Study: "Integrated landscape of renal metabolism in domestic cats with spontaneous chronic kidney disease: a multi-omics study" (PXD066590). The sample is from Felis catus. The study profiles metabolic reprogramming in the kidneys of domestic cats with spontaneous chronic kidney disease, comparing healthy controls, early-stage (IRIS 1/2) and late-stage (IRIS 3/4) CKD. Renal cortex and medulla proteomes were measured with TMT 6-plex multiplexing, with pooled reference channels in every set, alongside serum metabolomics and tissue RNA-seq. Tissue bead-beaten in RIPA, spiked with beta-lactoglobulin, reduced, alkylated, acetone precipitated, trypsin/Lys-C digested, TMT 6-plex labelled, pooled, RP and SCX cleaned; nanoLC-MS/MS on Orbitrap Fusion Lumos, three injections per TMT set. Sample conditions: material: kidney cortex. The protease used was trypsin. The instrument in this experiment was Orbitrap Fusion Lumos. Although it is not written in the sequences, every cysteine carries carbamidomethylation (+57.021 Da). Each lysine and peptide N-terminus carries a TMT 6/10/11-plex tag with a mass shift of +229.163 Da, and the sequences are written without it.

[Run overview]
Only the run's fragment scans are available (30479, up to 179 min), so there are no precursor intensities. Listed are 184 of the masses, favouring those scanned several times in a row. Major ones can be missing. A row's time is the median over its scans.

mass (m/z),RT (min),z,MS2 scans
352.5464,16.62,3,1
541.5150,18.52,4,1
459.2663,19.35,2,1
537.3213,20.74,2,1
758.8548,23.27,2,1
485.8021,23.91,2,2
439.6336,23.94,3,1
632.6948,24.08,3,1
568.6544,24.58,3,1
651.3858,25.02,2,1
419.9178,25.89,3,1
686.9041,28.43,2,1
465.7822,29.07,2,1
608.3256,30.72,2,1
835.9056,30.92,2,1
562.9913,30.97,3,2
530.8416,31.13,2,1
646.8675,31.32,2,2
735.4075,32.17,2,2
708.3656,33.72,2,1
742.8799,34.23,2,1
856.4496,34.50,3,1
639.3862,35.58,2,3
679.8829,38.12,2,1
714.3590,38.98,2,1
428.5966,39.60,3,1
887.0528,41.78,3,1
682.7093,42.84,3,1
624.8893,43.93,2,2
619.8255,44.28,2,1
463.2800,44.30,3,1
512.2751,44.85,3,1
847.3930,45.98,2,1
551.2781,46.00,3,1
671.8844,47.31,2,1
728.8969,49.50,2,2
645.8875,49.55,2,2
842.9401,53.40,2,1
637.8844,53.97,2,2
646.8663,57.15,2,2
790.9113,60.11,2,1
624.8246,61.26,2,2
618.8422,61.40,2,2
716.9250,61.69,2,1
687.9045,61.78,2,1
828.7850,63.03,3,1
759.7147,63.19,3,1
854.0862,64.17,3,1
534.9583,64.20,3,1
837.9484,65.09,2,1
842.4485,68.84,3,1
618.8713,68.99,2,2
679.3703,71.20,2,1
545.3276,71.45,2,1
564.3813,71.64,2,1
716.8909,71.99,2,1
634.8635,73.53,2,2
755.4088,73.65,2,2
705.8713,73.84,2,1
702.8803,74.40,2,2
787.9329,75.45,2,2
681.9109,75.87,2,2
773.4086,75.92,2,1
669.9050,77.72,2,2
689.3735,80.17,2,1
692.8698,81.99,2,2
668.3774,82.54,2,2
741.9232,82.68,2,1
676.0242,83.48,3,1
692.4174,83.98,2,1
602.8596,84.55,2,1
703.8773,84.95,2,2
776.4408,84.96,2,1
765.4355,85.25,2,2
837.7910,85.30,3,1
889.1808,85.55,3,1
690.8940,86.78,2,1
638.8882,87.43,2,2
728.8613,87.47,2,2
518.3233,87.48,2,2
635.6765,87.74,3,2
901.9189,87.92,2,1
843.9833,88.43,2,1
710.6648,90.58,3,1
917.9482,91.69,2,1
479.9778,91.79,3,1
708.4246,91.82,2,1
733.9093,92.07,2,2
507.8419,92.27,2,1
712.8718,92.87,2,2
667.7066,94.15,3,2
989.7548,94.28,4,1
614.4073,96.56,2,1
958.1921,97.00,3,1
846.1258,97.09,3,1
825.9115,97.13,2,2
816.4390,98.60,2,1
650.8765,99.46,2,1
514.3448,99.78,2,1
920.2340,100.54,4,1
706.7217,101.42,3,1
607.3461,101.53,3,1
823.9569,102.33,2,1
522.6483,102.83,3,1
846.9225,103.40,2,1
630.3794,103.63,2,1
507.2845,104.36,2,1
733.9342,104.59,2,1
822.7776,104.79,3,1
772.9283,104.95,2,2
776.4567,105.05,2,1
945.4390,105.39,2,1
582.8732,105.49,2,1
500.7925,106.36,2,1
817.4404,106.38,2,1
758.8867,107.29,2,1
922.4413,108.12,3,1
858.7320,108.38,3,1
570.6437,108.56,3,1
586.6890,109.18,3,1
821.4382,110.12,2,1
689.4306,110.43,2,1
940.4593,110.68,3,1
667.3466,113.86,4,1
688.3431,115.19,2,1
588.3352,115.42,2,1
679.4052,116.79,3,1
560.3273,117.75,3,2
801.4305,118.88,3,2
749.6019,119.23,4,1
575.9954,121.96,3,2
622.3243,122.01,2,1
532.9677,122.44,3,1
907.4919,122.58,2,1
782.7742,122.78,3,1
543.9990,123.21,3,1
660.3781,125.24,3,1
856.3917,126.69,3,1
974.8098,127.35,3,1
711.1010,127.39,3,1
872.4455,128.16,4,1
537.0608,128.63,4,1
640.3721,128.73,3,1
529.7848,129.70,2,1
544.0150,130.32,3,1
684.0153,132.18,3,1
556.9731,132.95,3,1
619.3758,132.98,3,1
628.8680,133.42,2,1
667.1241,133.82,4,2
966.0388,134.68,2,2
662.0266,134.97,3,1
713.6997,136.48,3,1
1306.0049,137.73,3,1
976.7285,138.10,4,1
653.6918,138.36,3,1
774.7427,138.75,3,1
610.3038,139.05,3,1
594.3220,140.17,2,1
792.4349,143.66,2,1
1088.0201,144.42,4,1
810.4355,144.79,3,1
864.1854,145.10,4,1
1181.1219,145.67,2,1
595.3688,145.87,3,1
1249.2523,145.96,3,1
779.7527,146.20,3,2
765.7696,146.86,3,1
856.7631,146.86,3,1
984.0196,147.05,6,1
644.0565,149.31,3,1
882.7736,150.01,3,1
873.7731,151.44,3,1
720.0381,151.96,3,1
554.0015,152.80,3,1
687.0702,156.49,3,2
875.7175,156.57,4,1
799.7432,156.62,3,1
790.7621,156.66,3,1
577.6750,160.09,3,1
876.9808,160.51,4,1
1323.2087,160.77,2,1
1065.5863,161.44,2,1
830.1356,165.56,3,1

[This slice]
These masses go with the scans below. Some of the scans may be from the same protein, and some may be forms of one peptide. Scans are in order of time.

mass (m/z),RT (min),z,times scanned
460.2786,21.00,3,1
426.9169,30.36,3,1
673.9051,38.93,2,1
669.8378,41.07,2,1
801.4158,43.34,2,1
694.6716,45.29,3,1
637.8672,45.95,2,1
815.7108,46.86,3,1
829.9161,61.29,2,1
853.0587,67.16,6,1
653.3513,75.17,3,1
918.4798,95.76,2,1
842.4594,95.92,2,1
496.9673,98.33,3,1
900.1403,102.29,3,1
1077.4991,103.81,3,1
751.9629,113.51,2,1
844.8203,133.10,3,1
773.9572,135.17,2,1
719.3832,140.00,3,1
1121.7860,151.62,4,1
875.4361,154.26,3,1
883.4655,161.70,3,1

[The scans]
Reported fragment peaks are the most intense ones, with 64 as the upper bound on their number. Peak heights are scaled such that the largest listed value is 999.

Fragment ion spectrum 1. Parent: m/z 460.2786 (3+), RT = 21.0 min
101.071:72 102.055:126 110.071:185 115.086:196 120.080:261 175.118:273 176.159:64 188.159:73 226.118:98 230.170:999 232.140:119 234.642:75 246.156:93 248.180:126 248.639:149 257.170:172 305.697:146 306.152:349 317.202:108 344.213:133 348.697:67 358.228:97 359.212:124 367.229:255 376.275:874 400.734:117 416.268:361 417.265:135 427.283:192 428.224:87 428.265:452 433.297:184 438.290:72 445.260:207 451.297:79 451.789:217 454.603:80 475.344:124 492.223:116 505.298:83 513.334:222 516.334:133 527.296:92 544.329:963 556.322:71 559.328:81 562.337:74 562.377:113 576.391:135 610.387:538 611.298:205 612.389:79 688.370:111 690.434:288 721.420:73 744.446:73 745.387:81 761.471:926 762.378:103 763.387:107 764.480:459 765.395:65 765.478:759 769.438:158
Fragment matches: {"y(1) +K": 376.275, "y(2) +H": 513.334, "y(2)(2+)": 257.170, "y(3) +P": 610.387, "y(3)(2+)": 305.697, "b(1) +S": 317.202, "b(2) +V": 416.268, "b(3) +Q": 544.329, "b(5) +PQ": 769.438, "y(4)-NH3": 721.420, "a(3)": 516.334, "p-NH3(3+)": 454.603, "imm(Q)": 101.071, "imm(H)": 110.071, "tag ion": 230.170}
Peptide call: SVQPQPHK
Est. probability: 95%
From: HTH La-type RNA-binding domain-containing protein (LARP1, A0ABI7WZT9)

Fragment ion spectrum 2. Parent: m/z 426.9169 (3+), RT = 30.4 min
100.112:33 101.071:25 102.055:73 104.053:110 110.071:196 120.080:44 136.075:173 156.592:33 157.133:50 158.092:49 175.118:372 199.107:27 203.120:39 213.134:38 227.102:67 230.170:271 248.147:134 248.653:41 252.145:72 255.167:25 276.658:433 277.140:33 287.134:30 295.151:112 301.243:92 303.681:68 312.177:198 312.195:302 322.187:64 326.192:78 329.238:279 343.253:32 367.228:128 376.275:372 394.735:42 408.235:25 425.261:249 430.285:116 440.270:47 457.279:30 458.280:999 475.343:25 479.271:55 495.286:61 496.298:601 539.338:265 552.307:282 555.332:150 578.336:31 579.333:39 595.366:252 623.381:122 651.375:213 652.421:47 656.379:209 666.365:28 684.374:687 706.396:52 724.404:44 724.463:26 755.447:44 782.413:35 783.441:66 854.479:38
Fragment matches: {"y(1) +R": 175.118, "y(2) +H": 312.177, "y(2)(2+)": 156.592, "y(3) +I": 425.261, "y(3)(2+)": 213.134, "y(4) +A": 496.298, "y(4)(2+)": 248.653, "y(5) +V": 595.366, "y(6) +E": 724.404, "b(1) +V": 329.238, "b(2) +E": 458.280, "b(3) +P": 555.332, "b(4) +E": 684.374, "b(5) +V": 783.441, "b(6) +A": 854.479, "y(1)-NH3": 158.092, "y(2)-NH3": 295.151, "y(3)-NH3": 408.235, "y(4)-NH3": 479.271, "y(5)-NH3": 578.336, "y(6)-H2O": 706.396, "b(2)-H2O": 440.270, "b(4)-H2O": 666.365, "a(1)": 301.243, "a(2)": 430.285, "a(4)": 656.379, "a(5)": 755.447, "internal EP-CO": 199.107, "internal EP": 227.102, "internal AIH": 322.187, "imm(E)": 102.055, "imm(H)": 110.071, "tag ion": 230.170}
Peptide call: VEPEVAIHR
Est. probability: 99%
From: Ribosomal protein S20 (RPS20, A0ABI7XY48)

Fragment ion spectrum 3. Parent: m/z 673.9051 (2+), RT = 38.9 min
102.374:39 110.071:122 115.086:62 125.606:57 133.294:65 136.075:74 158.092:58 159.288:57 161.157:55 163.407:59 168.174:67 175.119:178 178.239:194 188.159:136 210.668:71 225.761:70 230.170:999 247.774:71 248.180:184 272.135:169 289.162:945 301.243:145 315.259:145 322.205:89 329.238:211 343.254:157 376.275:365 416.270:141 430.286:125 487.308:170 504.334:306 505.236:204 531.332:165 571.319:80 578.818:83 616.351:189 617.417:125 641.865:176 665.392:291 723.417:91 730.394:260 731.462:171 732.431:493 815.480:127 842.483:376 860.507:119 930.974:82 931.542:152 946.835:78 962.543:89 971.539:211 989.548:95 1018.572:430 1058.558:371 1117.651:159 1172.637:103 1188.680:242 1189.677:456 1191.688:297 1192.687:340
Fragment matches: {"y(1) +K": 376.275, "y(2) +Q": 504.334, "y(3) +L": 617.417, "y(4) +N": 731.462, "y(5) +E": 860.507, "y(6) +A": 931.542, "y(7) +S": 1018.572, "b(1) +V": 329.238, "b(2) +S": 416.270, "b(3) +A": 487.308, "b(4) +E": 616.351, "b(5) +N": 730.394, "b(7) +LQ": 971.539, "a(1)": 301.243, "p-NH3(2+)": 665.392, "tag ion": 230.170}
Peptide call: VSAENLQK
Est. probability: 99%
From: Diaphanous related formin 1 (DIAPH1, A0ABI8AE15)

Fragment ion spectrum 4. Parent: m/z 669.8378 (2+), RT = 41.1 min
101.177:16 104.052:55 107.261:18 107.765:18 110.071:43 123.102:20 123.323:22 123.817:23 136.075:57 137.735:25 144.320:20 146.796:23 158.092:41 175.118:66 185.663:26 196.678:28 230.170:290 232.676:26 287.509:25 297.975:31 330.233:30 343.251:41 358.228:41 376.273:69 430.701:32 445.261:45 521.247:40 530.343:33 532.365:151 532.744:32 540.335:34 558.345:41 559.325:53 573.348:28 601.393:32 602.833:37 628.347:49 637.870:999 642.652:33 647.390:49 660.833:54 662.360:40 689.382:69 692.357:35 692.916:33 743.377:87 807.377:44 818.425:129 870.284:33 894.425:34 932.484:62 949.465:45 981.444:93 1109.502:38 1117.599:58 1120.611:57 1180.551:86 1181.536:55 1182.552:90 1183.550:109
Fragment matches: {"y(1) +R": 175.118, "y(4) +MQS": 521.247, "y(7) +LME": 894.425, "y(8) +S": 981.444, "b(1) +Q": 358.228, "b(2) +S": 445.261, "b(3) +L": 558.345, "b(4) +M": 689.382, "b(5) +E": 818.425, "b(6) +M": 949.465, "y(1)-NH3": 158.092, "b(3)-H2O": 540.335, "a(1)": 330.233, "a(3)": 530.343, "p-H2O(2+)": 660.833, "imm(M)": 104.052, "tag ion": 230.170}
Peptide call: QSLMEMQSR
Est. probability: 99%
From: Optineurin (OPTN, A0ABI7XJT6)

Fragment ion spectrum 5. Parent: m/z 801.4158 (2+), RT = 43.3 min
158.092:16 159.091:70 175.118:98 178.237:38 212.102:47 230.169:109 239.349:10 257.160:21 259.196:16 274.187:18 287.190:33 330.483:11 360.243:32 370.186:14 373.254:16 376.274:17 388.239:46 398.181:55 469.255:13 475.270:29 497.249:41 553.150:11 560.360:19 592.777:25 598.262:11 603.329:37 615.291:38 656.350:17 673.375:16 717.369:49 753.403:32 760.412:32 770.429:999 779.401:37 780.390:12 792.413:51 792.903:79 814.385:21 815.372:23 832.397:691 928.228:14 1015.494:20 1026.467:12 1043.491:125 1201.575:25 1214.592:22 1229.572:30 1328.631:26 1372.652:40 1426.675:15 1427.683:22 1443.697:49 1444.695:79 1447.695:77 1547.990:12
Fragment matches: {"y(1) +R": 175.118, "y(2) +V": 274.187, "y(3) +V": 373.254, "y(5) +NW": 673.375, "y(6) +P": 770.429, "y(10)": 1214.592, "b(1) +G": 287.190, "b(2) +T": 388.239, "b(3) +S": 475.270, "b(4) +Q": 603.329, "b(5) +N": 717.369, "b(6) +D": 832.397, "b(8) +PN": 1043.491, "b(9) +W": 1229.572, "b(10) +V": 1328.631, "y(1)-NH3": 158.092, "y(2)-NH3": 257.160, "y(5)-NH3": 656.350, "y(6)-NH3": 753.403, "b(6)-H2O": 814.385, "b(6)-NH3": 815.372, "b(8)-NH3": 1026.467, "a(1)": 259.196, "a(2)": 360.243, "a(8)": 1015.494, "a(9)": 1201.575, "p-H2O(2+)": 792.413, "p-NH3(2+)": 792.903, "internal PN": 212.102, "internal PNW": 398.181, "internal PNWV": 497.249, "imm(W)": 159.091, "tag ion": 230.169}
Peptide call: GTSQNDPNWVVR
Est. probability: 99%
From: Thrombospondin 1 (THBS1, A0ABI7YQD1)

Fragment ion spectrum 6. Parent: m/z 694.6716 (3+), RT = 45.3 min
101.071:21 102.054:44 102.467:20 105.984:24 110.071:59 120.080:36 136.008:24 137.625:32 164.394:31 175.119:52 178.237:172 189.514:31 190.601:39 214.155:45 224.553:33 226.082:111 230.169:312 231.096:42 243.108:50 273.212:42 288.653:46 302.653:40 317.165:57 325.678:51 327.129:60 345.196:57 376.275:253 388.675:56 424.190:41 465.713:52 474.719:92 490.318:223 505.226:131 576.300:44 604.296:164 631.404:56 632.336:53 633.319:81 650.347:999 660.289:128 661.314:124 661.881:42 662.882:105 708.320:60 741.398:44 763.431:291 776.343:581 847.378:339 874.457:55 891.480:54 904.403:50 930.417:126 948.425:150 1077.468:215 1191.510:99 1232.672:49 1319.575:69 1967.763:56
Fragment matches: {"y(1) +K": 376.275, "y(2) +N": 490.318, "y(3) +C": 650.347, "y(3)(2+)": 325.678, "y(4) +I": 763.431, "b(1) +D": 345.196, "b(2) +C": 505.226, "b(3) +V": 604.296, "b(4) +G": 661.314, "b(5) +D": 776.343, "b(6) +A": 847.378, "b(7) +T": 948.425, "b(8) +E": 1077.468, "b(9) +N": 1191.510, "b(10) +Q": 1319.575, "y(3)-H2O": 632.336, "y(3)-NH3": 633.319, "y(3)-NH3(2+)": 317.165, "y(5)-NH3": 874.457, "b(7)-H2O": 930.417, "a(3)": 576.300, "internal TE": 231.096, "internal NQ": 243.108, "imm(Q)": 101.071, "imm(E)": 102.054, "tag ion": 230.169}
Peptide call: DCVGDATENQICNK
Est. probability: 99%
From: Thrombospondin 1 (THBS1, A0ABI7YQD1)

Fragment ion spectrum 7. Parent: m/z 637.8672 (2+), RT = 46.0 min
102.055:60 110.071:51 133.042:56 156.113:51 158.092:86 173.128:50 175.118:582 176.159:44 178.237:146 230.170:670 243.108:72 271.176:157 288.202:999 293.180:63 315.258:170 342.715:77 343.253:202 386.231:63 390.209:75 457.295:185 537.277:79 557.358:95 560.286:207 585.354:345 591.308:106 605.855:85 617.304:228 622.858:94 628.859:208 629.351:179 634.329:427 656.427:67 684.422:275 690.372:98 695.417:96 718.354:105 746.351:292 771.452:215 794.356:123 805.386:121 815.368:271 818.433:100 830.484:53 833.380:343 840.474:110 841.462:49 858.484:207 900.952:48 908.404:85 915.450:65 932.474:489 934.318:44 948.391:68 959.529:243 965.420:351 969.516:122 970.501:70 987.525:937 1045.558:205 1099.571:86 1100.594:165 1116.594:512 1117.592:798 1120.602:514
Fragment matches: {"y(1) +R": 175.118, "y(2) +L": 288.202, "y(7)": 818.433, "y(8) +N": 932.474, "b(1) +I": 343.253, "b(2) +N": 457.295, "b(5) +NSL": 771.452, "b(6) +S": 858.484, "b(7) +E": 987.525, "y(1)-NH3": 158.092, "y(2)-NH3": 271.176, "y(8)-NH3": 915.450, "b(6)-H2O": 840.474, "b(6)-NH3": 841.462, "b(7)-H2O": 969.516, "b(7)-NH3": 970.501, "a(1)": 315.258, "a(6)": 830.484, "a(7)": 959.529, "p-H2O(2+)": 628.859, "p-NH3(2+)": 629.351, "imm(E)": 102.055, "tag ion": 230.170}
Peptide call: INNSLSELR
Est. probability: 85%
Not ruled out: INNLSSELR (15%)
The peaks leave doubt about the order of one residue pair.
From: Hes related family bHLH transcription factor with YRPW motif 2 (HEY2, A0ABI7XVU1)

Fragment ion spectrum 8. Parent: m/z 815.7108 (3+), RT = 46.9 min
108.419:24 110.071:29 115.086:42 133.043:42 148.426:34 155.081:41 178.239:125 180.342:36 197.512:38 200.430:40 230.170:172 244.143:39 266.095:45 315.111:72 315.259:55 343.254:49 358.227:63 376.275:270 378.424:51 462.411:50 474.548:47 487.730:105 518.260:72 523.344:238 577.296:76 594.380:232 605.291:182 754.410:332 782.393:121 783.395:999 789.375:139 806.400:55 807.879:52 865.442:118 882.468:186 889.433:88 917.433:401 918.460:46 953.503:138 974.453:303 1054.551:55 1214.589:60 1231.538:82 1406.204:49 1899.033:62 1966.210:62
Fragment matches: {"y(1) +K": 376.275, "y(2) +F": 523.344, "y(3) +A": 594.380, "y(4) +C": 754.410, "y(5) +Q": 882.468, "y(6) +A": 953.503, "y(7) +T": 1054.551, "y(8) +C": 1214.589, "b(1) +Q": 358.227, "b(2) +C": 518.260, "b(3) +S": 605.291, "b(5) +PS": 789.375, "b(6) +Q": 917.433, "b(7) +G": 974.453, "b(9) +PC": 1231.538, "y(5)-NH3": 865.442, "a(3)": 577.296, "a(6)": 889.433, "internal GP": 155.081, "internal GPC": 315.111, "imm(C(cam))": 133.043, "tag ion": 230.170}
Peptide call: QCSPSQGPCCTAQCAFK
Est. probability: 99%
From: Disintegrin and metalloproteinase domain-containing protein 10 (ADAM10, A0ABI7YMQ8)

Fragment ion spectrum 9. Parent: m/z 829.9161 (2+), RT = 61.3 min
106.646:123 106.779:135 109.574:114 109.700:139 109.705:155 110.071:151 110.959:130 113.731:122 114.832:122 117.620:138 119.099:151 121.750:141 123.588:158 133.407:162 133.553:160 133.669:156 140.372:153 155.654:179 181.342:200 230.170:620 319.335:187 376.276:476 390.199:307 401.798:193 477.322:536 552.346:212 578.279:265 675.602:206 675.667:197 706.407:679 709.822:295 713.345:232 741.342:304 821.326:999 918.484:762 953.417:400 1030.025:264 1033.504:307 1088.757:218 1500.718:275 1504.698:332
Fragment matches: {"y(1) +K": 376.276, "y(4) +GSW": 706.407, "y(6) +PD": 918.484, "b(1) +C": 390.199, "b(3) +TS": 578.279, "b(4) +Y": 741.342, "b(6) +PD": 953.417, "a(4)": 713.345, "tag ion": 230.170}
Peptide call: CTSYPDGSWK
Est. probability: 99%
From: Thrombospondin 1 (THBS1, A0ABI7YQD1)

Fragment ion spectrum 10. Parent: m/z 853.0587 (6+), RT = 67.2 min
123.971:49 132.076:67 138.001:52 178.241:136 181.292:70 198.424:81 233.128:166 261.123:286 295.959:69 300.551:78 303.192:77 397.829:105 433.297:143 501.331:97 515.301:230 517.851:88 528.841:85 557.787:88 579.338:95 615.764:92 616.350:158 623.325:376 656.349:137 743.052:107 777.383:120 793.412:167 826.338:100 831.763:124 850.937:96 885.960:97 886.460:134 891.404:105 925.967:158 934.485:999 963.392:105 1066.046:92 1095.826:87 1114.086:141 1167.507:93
Fragment matches: {"y(2) +GK": 433.297, "y(6)(2+)": 579.338, "y(10)(2+)": 793.412, "y(12)(2+) +NA": 885.960, "y(13)(2+) +P": 934.485, "y(13)(3+)": 623.325, "y(14)(3+) +V": 656.349, "y(16)(2+) +PY": 1114.086, "y(16)(3+)": 743.052, "b(3) +IGD": 515.301, "b(4) +T": 616.350, "b(6) +CD": 891.404, "y(13)-NH3(2+)": 925.967, "internal PY-CO": 233.128, "internal PY": 261.123, "y(12)(2+) 13C": 886.460}
Peptide call: IGDTCDNNQDIDEDGHQNNLDNCPYVPNANQADHDKDGK
Est. probability: 90%
From: Thrombospondin 1 (THBS1, A0ABI7YQD1)

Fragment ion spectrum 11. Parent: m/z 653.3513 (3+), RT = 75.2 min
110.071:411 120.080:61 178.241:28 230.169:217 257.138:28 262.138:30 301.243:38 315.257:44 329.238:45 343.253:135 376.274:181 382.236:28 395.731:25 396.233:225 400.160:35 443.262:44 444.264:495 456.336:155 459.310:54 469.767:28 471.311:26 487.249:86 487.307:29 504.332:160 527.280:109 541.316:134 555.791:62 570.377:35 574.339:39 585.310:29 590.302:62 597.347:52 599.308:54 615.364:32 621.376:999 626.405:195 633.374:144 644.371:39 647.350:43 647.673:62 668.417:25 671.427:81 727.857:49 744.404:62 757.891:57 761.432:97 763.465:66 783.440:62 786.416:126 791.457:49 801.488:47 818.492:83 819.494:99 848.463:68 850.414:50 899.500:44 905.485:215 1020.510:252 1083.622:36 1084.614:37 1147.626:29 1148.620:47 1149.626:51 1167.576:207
Fragment matches: {"y(1) +K": 376.274, "y(2) +Q": 504.332, "y(3) +E": 633.374, "y(4) +Q": 761.432, "y(5) +S": 848.463, "y(6) +G": 905.485, "y(7) +D": 1020.510, "y(8) +F": 1167.576, "y(11)(2+) +PLH": 757.891, "b(1) +V": 329.238, "b(2) +D": 444.264, "b(3) +P": 541.316, "b(5) +LH": 791.457, "b(5)(2+)": 396.233, "b(6)(2+) +F": 469.767, "b(7)(2+) +D": 527.280, "b(8)(2+) +G": 555.791, "b(9)(2+) +S": 599.308, "b(11)(2+) +QE": 727.857, "y(2)-NH3": 487.307, "y(3)-H2O": 615.364, "y(4)-NH3": 744.404, "b(9)-H2O(2+)": 590.302, "a(1)": 301.243, "a(5)": 763.465, "p-H2O(3+)": 647.350, "p-NH3(3+)": 647.673, "internal HFD": 400.160, "imm(H)": 110.071, "imm(F)": 120.080, "tag ion": 230.169}
Peptide call: VDPLHFDGSQEQK
Est. probability: 99%
From: Beta-hexosaminidase subunit beta (HEXB, P49614)

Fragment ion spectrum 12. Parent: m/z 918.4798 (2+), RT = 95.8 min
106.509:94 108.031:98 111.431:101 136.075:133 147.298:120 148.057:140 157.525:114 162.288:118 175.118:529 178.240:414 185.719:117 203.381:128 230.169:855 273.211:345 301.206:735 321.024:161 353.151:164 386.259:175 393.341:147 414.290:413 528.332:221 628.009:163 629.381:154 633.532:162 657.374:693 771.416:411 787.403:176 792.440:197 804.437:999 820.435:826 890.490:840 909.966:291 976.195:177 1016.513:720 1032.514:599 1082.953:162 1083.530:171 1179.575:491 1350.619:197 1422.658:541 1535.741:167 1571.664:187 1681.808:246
Fragment matches: {"y(1) +R": 175.118, "y(7)": 804.437, "y(9) +PD": 1016.513, "y(10) +Y": 1179.575, "y(12) +NE": 1422.658, "y(13) +I": 1535.741, "b(1) +A": 301.206, "b(2) +I": 414.290, "b(3) +N": 528.332, "b(4) +E": 657.374, "b(5) +Y": 820.435, "b(7) +PD": 1032.514, "b(10) +SCA": 1350.619, "y(7)-NH3": 787.403, "a(1)": 273.211, "a(4)": 629.381, "a(5)": 792.440, "p-NH3(2+)": 909.966, "imm(Y)": 136.075, "tag ion": 230.169}
Peptide call: AINEYPDSCAVLVR
Est. probability: 99%
From: Methylthioribulose-1-phosphate dehydratase (APIP, A0ABI7YLJ1)

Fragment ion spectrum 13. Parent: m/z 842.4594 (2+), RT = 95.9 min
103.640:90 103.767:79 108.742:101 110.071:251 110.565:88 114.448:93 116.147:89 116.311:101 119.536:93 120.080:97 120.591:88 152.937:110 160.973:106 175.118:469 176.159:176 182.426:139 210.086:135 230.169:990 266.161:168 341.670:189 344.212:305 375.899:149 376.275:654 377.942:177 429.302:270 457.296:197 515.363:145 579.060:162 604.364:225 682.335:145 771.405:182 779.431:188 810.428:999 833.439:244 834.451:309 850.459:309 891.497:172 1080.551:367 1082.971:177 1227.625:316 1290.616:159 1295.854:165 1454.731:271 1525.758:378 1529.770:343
Fragment matches: {"y(1) +K": 376.275, "y(5)": 779.431, "y(6) +A": 850.459, "y(8) +TE": 1080.551, "y(9) +F": 1227.625, "b(1) +N": 344.212, "b(2) +L": 457.296, "b(3) +F": 604.364, "b(5) +TE": 834.451, "a(2)": 429.302, "imm(F)": 120.080, "tag ion": 230.169}
Peptide call: NLFTEAGCSVK
Est. probability: 99%
From: RRM domain-containing protein (PTBP3, A0ABI7WFX2)

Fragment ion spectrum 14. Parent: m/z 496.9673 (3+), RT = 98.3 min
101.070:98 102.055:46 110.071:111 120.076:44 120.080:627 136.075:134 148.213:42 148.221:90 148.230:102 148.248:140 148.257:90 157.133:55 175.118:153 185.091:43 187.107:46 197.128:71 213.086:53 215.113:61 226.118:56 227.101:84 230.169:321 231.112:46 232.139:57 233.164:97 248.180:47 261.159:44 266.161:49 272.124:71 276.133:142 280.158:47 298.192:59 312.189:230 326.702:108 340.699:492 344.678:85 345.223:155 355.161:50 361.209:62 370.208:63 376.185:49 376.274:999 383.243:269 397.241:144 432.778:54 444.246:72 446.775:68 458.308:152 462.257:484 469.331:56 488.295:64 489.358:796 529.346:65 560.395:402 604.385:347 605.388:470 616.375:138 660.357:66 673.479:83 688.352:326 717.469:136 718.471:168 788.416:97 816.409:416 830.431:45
Fragment matches: {"y(1) +K": 376.274, "y(2) +I": 489.358, "y(3) +A": 560.395, "y(4) +L": 673.479, "b(1) +M": 361.209, "b(2) +T": 462.257, "b(4) +PE": 688.352, "b(5) +Q": 816.409, "b(2)-H2O": 444.246, "a(4)": 660.357, "a(5)": 788.416, "internal PEQ": 355.161, "imm(Q)": 101.070, "imm(E)": 102.055, "tag ion": 230.169}
Peptide call: MTPEQLAIK
Est. probability: 99%
From: MPN domain-containing protein (PSMD14, A0ABI7Y6G0)

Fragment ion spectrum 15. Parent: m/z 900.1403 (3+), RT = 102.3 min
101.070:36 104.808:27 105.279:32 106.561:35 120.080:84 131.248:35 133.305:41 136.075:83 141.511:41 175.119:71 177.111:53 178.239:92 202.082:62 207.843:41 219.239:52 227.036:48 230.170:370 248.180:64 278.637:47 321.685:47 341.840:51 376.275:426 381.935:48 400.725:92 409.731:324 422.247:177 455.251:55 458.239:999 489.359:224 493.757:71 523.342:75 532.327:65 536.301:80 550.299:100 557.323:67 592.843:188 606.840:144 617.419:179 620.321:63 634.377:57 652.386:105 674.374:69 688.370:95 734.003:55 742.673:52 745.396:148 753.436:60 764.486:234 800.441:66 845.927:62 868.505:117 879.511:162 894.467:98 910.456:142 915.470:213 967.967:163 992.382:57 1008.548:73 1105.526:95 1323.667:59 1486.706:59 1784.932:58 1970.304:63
Fragment matches: {"y(1) +K": 376.275, "y(2) +I": 489.359, "y(3) +Q": 617.419, "y(4) +F": 764.486, "y(5) +D": 879.511, "y(6) +E": 1008.548, "y(9) +NSN": 1323.667, "b(5)": 800.441, "b(5)(2+)": 400.725, "b(6) +N[+0.9840]": 915.470, "b(6)(2+)": 458.239, "b(7)(2+) +A": 493.757, "b(8)(2+) +I": 550.299, "b(9)(2+) +I": 606.840, "b(10)(2+) +Y": 688.370, "b(11)(2+) +N": 745.396, "b(13)(2+) +SN": 845.927, "b(14)(2+) +E": 910.456, "b(15)(2+) +D": 967.967, "b(17)(2+) +FQ": 1105.526, "b(3)-NH3": 557.323, "p-NH3(3+)": 894.467, "internal NS": 202.082, "imm(Q)": 101.070, "imm(F)": 120.080, "imm(Y)": 136.075, "tag ion": 230.170}
Peptide call: TSRPEN[+0.9840]AIIYNSNEDFQIK
Est. probability: 99%
From: Transketolase (TKT, A0ABI7YVR3)

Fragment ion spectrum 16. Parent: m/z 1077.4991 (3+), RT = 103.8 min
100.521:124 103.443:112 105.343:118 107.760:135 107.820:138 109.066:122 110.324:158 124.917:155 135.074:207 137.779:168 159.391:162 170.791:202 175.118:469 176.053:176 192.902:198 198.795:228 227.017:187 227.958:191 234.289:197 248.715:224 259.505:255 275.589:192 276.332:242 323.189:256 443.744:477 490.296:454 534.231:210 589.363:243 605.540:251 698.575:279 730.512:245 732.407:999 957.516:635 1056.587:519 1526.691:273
Fragment matches: {"y(1) +R": 175.118, "y(4) +TTI": 490.296, "y(5) +V": 589.363, "b(5)": 732.407, "b(8) +PGA": 957.516, "b(9) +V": 1056.587}
Peptide call: LSTSNPGAVCETEMSSCNETQEVTTIR
Est. probability: 60%
From: Solute carrier family 16 member 4 (SLC16A4, A0ABI7ZGA7), if the peptide is right

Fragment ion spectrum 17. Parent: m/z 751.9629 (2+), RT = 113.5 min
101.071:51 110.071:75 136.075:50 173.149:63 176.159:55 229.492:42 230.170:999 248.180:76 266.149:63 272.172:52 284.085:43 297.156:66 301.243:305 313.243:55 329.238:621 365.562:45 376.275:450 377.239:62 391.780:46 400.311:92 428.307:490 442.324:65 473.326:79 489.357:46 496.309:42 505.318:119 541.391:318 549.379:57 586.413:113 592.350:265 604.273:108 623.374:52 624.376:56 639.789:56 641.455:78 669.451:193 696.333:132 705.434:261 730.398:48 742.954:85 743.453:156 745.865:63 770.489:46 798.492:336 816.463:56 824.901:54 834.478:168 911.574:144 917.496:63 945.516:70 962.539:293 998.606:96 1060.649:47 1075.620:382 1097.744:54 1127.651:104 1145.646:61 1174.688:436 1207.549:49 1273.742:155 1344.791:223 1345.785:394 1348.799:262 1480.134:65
Fragment matches: {"y(1) +K": 376.275, "y(2) +E": 505.318, "y(3) +S": 592.350, "y(4) +L": 705.434, "y(5) +E": 834.478, "y(6) +Q": 962.539, "y(7) +L": 1075.620, "y(8) +V": 1174.688, "b(1) +V": 329.238, "b(2) +V": 428.307, "b(3) +L": 541.391, "b(4) +Q": 669.451, "b(5) +E": 798.492, "b(6) +L": 911.574, "b(7) +S": 998.606, "b(8) +E": 1127.651, "y(5)-H2O": 816.463, "y(6)-NH3": 945.516, "a(1)": 301.243, "a(2)": 400.311, "a(4)": 641.455, "p-H2O(2+)": 742.954, "p-NH3(2+)": 743.453, "imm(Q)": 101.071, "tag ion": 230.170}
Peptide call: VVLQELSEK
Est. probability: 99%
From: Optineurin (OPTN, A0ABI7XJT6)

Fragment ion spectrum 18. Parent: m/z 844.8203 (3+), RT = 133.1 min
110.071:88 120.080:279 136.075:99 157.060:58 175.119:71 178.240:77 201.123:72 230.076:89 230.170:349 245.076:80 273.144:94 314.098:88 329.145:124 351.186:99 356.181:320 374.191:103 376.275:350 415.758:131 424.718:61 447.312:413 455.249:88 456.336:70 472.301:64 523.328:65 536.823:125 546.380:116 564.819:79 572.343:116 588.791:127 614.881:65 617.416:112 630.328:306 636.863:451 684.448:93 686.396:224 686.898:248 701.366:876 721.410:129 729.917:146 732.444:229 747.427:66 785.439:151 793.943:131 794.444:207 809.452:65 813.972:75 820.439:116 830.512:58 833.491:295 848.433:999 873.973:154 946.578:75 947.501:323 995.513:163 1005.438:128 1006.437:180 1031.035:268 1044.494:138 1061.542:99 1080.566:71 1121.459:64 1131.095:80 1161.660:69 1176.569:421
Fragment matches: {"y(1) +K": 376.275, "y(2) +A": 447.312, "y(3) +V": 546.380, "y(5) +GE": 732.444, "y(6) +T": 833.491, "y(7) +L": 946.578, "y(9) +SQ": 1161.660, "b(3) +KQD": 830.512, "b(3)(2+)": 415.758, "b(4)(2+) +L": 472.301, "b(5)(2+) +E": 536.823, "b(6)(2+) +A": 572.343, "b(7)(2+) +E": 636.863, "b(8)(2+) +V": 686.396, "b(9)(2+) +S": 729.917, "b(10)(2+) +Q": 793.943, "tag ion": 230.170, "b(8)(2+) 13C": 686.898, "b(10)(2+) 13C": 794.444}
Peptide call: KQDLEAEVSQLTGEVAK
Est. probability: 99%
From: Diaphanous related formin 1 (DIAPH1, A0ABI8AE15)

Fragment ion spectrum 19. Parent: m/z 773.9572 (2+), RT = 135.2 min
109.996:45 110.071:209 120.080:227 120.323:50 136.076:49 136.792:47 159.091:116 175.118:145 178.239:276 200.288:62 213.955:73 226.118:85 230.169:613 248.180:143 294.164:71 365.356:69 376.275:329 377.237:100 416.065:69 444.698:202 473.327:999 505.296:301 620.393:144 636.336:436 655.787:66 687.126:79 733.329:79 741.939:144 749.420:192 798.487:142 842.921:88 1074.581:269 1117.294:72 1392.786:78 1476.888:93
Fragment matches: {"y(1) +K": 376.275, "y(2) +P": 473.327, "y(5) +PLD": 798.487, "b(1) +F": 377.237, "b(2) +Q": 505.296, "b(3) +M": 636.336, "b(4) +I": 749.420, "b(7) +PLD": 1074.581, "imm(F)": 120.080, "tag ion": 230.169}
Peptide call: FQMIPLDPK
Est. probability: 99%
From: Thrombospondin 1 (THBS1, A0ABI7YQD1)

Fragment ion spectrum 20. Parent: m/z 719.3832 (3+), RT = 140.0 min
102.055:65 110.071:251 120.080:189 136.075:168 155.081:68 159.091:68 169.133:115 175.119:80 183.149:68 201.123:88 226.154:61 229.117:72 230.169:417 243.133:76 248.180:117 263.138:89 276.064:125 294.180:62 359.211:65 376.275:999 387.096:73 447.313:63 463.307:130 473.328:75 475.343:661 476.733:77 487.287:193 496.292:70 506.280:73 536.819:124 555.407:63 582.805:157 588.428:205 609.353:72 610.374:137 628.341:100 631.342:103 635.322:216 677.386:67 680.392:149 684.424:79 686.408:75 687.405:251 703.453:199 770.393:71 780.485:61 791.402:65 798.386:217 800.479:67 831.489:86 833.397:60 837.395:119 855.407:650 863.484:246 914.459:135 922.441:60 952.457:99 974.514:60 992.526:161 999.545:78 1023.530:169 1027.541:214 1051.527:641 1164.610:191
Fragment matches: {"y(1) +K": 376.275, "y(2) +V": 475.343, "y(3) +I": 588.428, "y(4) +D": 703.453, "y(5) +C": 863.484, "y(6) +E": 992.526, "b(2) +FE": 506.280, "b(3) +E": 635.322, "b(4) +Y": 798.386, "b(5) +G": 855.407, "b(6) +P": 952.457, "b(7) +V": 1051.527, "b(8) +I": 1164.610, "y(6)-H2O": 974.514, "b(5)-H2O": 837.395, "a(4)": 770.393, "a(7)": 1023.530, "internal GP": 155.081, "internal DI-CO": 201.123, "internal DI": 229.117, "internal IE": 243.133, "internal CD": 276.064, "imm(E)": 102.055, "imm(F)": 120.080, "imm(Y)": 136.075, "tag ion": 230.169}
Peptide call: FEEYGPVIECDIVK
Est. probability: 99%
From: RNA binding motif protein 14 (RBM14, A0ABI8ARP9)

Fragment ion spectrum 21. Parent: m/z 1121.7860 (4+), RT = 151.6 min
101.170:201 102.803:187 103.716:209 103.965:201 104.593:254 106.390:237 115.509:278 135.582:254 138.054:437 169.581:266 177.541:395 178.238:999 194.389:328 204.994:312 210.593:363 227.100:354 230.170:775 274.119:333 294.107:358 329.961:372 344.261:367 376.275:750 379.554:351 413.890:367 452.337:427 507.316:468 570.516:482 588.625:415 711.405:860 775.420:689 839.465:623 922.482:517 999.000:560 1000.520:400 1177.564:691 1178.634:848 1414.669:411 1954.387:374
Fragment matches: {"y(1) +K": 376.275, "y(2) +M": 507.316, "y(4) +GF": 711.405, "y(5) +Q": 839.465, "y(8) +PEI": 1178.634, "b(5)": 775.420, "b(6) +F": 922.482, "b(16)(2+)": 999.000, "b(19)(2+) +EVE": 1177.564, "tag ion": 230.170}
Peptide call: EVSMVFPDHFVHLGGDEVEFQCWESNPEIQGFMK picked at isotope +1
Est. probability: 85%
From: Beta-hexosaminidase subunit beta (HEXB, P49614)

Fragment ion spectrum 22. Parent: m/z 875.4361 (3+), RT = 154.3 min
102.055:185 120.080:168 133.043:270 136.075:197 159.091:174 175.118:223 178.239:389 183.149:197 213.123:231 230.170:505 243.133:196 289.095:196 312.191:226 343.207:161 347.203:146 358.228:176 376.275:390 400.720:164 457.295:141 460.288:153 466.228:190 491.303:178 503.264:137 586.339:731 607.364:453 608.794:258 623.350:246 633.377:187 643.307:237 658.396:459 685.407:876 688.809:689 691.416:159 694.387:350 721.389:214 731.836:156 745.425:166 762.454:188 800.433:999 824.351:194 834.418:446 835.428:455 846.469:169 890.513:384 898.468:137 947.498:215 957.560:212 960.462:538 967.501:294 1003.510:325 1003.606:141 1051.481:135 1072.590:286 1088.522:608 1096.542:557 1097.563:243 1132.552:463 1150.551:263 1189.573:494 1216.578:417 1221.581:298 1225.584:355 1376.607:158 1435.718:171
Fragment matches: {"y(1) +R": 175.118, "y(3) +TA": 347.203, "y(4) +L": 460.288, "y(5) +Y": 623.350, "y(6) +A": 694.387, "y(8) +CL": 967.501, "y(9) +E": 1096.542, "y(10) +E": 1225.584, "y(12) +PL": 1435.718, "b(4)": 658.396, "b(5) +S": 745.425, "b(7) +EE": 1003.510, "b(8) +E": 1132.552, "b(9) +G": 1189.573, "imm(E)": 102.055, "imm(C(cam))": 133.043, "imm(Y)": 136.075, "tag ion": 230.170}
Peptide call: LSLDSEEEGPLEECLAYLTAR
Est. probability: 99%
From: FAD synthase (FLAD1, A0ABI7YX31)
Likely co-fragmented peptide: FCALNWEDQSVAVLATVDK, charge 3, m/z 875.46; its peaks: y(1) 376.275, y(2) 491.303, y(4) 691.416, b(4) 721.389, y(5) 762.454, b(5) 835.428, b(7) 1150.551

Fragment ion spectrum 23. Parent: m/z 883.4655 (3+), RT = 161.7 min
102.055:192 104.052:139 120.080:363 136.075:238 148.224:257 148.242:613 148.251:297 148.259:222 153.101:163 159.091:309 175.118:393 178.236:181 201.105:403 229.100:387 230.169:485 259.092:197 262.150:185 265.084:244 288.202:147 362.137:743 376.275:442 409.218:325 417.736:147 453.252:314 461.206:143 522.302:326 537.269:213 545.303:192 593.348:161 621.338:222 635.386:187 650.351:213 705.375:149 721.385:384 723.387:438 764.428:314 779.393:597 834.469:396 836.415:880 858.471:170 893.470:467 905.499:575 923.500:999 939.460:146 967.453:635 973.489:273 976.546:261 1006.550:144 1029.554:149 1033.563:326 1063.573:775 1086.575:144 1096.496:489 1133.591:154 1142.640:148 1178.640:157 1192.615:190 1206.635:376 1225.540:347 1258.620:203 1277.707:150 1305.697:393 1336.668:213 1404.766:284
Fragment matches: {"y(1) +R": 175.118, "y(2) +L": 288.202, "y(4) +QE": 545.303, "y(7) +EAL": 858.471, "y(8) +D": 973.489, "y(9) +L": 1086.575, "y(11) +GD": 1258.620, "y(15)(2+)": 836.415, "b(4)": 721.385, "b(5) +L": 834.469, "b(6) +A": 905.499, "b(7) +A": 976.546, "b(8) +G": 1033.563, "imm(E)": 102.055, "imm(F)": 120.080, "imm(W)": 159.091, "tag ion": 230.169}
Peptide call: WASFLAAGVEQGDLDEALQELR picked at isotope +1
Est. probability: 90%

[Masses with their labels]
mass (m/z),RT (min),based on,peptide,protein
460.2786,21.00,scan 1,SVQPQPHK,LARP1
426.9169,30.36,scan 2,VEPEVAIHR,RPS20
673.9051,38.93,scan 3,VSAENLQK,DIAPH1
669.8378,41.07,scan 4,QSLMEMQSR,OPTN
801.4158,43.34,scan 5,GTSQNDPNWVVR,THBS1
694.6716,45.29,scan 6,DCVGDATENQICNK,THBS1
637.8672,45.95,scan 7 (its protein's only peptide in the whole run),INNSLSELR,HEY2 (rests on one peptide)
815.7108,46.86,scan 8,QCSPSQGPCCTAQCAFK,ADAM10
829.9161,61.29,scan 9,CTSYPDGSWK,THBS1
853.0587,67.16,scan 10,IGDTCDNNQDIDEDGHQNNLDNCPYVPNANQADHDKDGK,THBS1
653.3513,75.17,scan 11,VDPLHFDGSQEQK,HEXB
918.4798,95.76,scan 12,AINEYPDSCAVLVR,APIP
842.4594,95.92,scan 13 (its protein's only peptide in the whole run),NLFTEAGCSVK,PTBP3 (rests on one peptide)
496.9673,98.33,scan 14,MTPEQLAIK,PSMD14
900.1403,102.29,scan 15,TSRPEN[+0.9840]AIIYNSNEDFQIK,TKT
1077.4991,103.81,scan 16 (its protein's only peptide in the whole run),LSTSNPGAVCETEMSSCNETQEVTTIR (uncertain),"SLC16A4, if the peptide is right (rests on one peptide)"
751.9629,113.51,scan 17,VVLQELSEK,OPTN
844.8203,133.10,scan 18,KQDLEAEVSQLTGEVAK,DIAPH1
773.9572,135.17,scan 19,FQMIPLDPK,THBS1
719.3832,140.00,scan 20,FEEYGPVIECDIVK,RBM14
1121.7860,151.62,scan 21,EVSMVFPDHFVHLGGDEVEFQCWESNPEIQGFMK picked at isotope +1,HEXB
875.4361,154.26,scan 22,LSLDSEEEGPLEECLAYLTAR,FLAD1
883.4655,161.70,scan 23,WASFLAAGVEQGDLDEALQELR picked at isotope +1,-

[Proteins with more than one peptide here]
- Scans 3 and 18: 2 peptides of Diaphanous related formin 1 (DIAPH1, A0ABI8AE15). These scans cover residues 534-550 and 1068-1075 of its 1290 residues.
- Scans 4 and 17: 2 peptides of Optineurin (OPTN, A0ABI7XJT6). These scans cover residues 415-423 and 507-515 of its 587 residues.
- Scans 5, 6, 9, 10 and 19: 5 peptides of Thrombospondin 1 (THBS1, A0ABI7YQD1). These scans cover residues 530-543, 562-571, 852-890 and 960-980 of its 1170 residues.
- Scans 11 and 21: 2 peptides of Beta-hexosaminidase subunit beta (HEXB, P49614). These scans cover residues 313-346 and 440-452 of its 531 residues.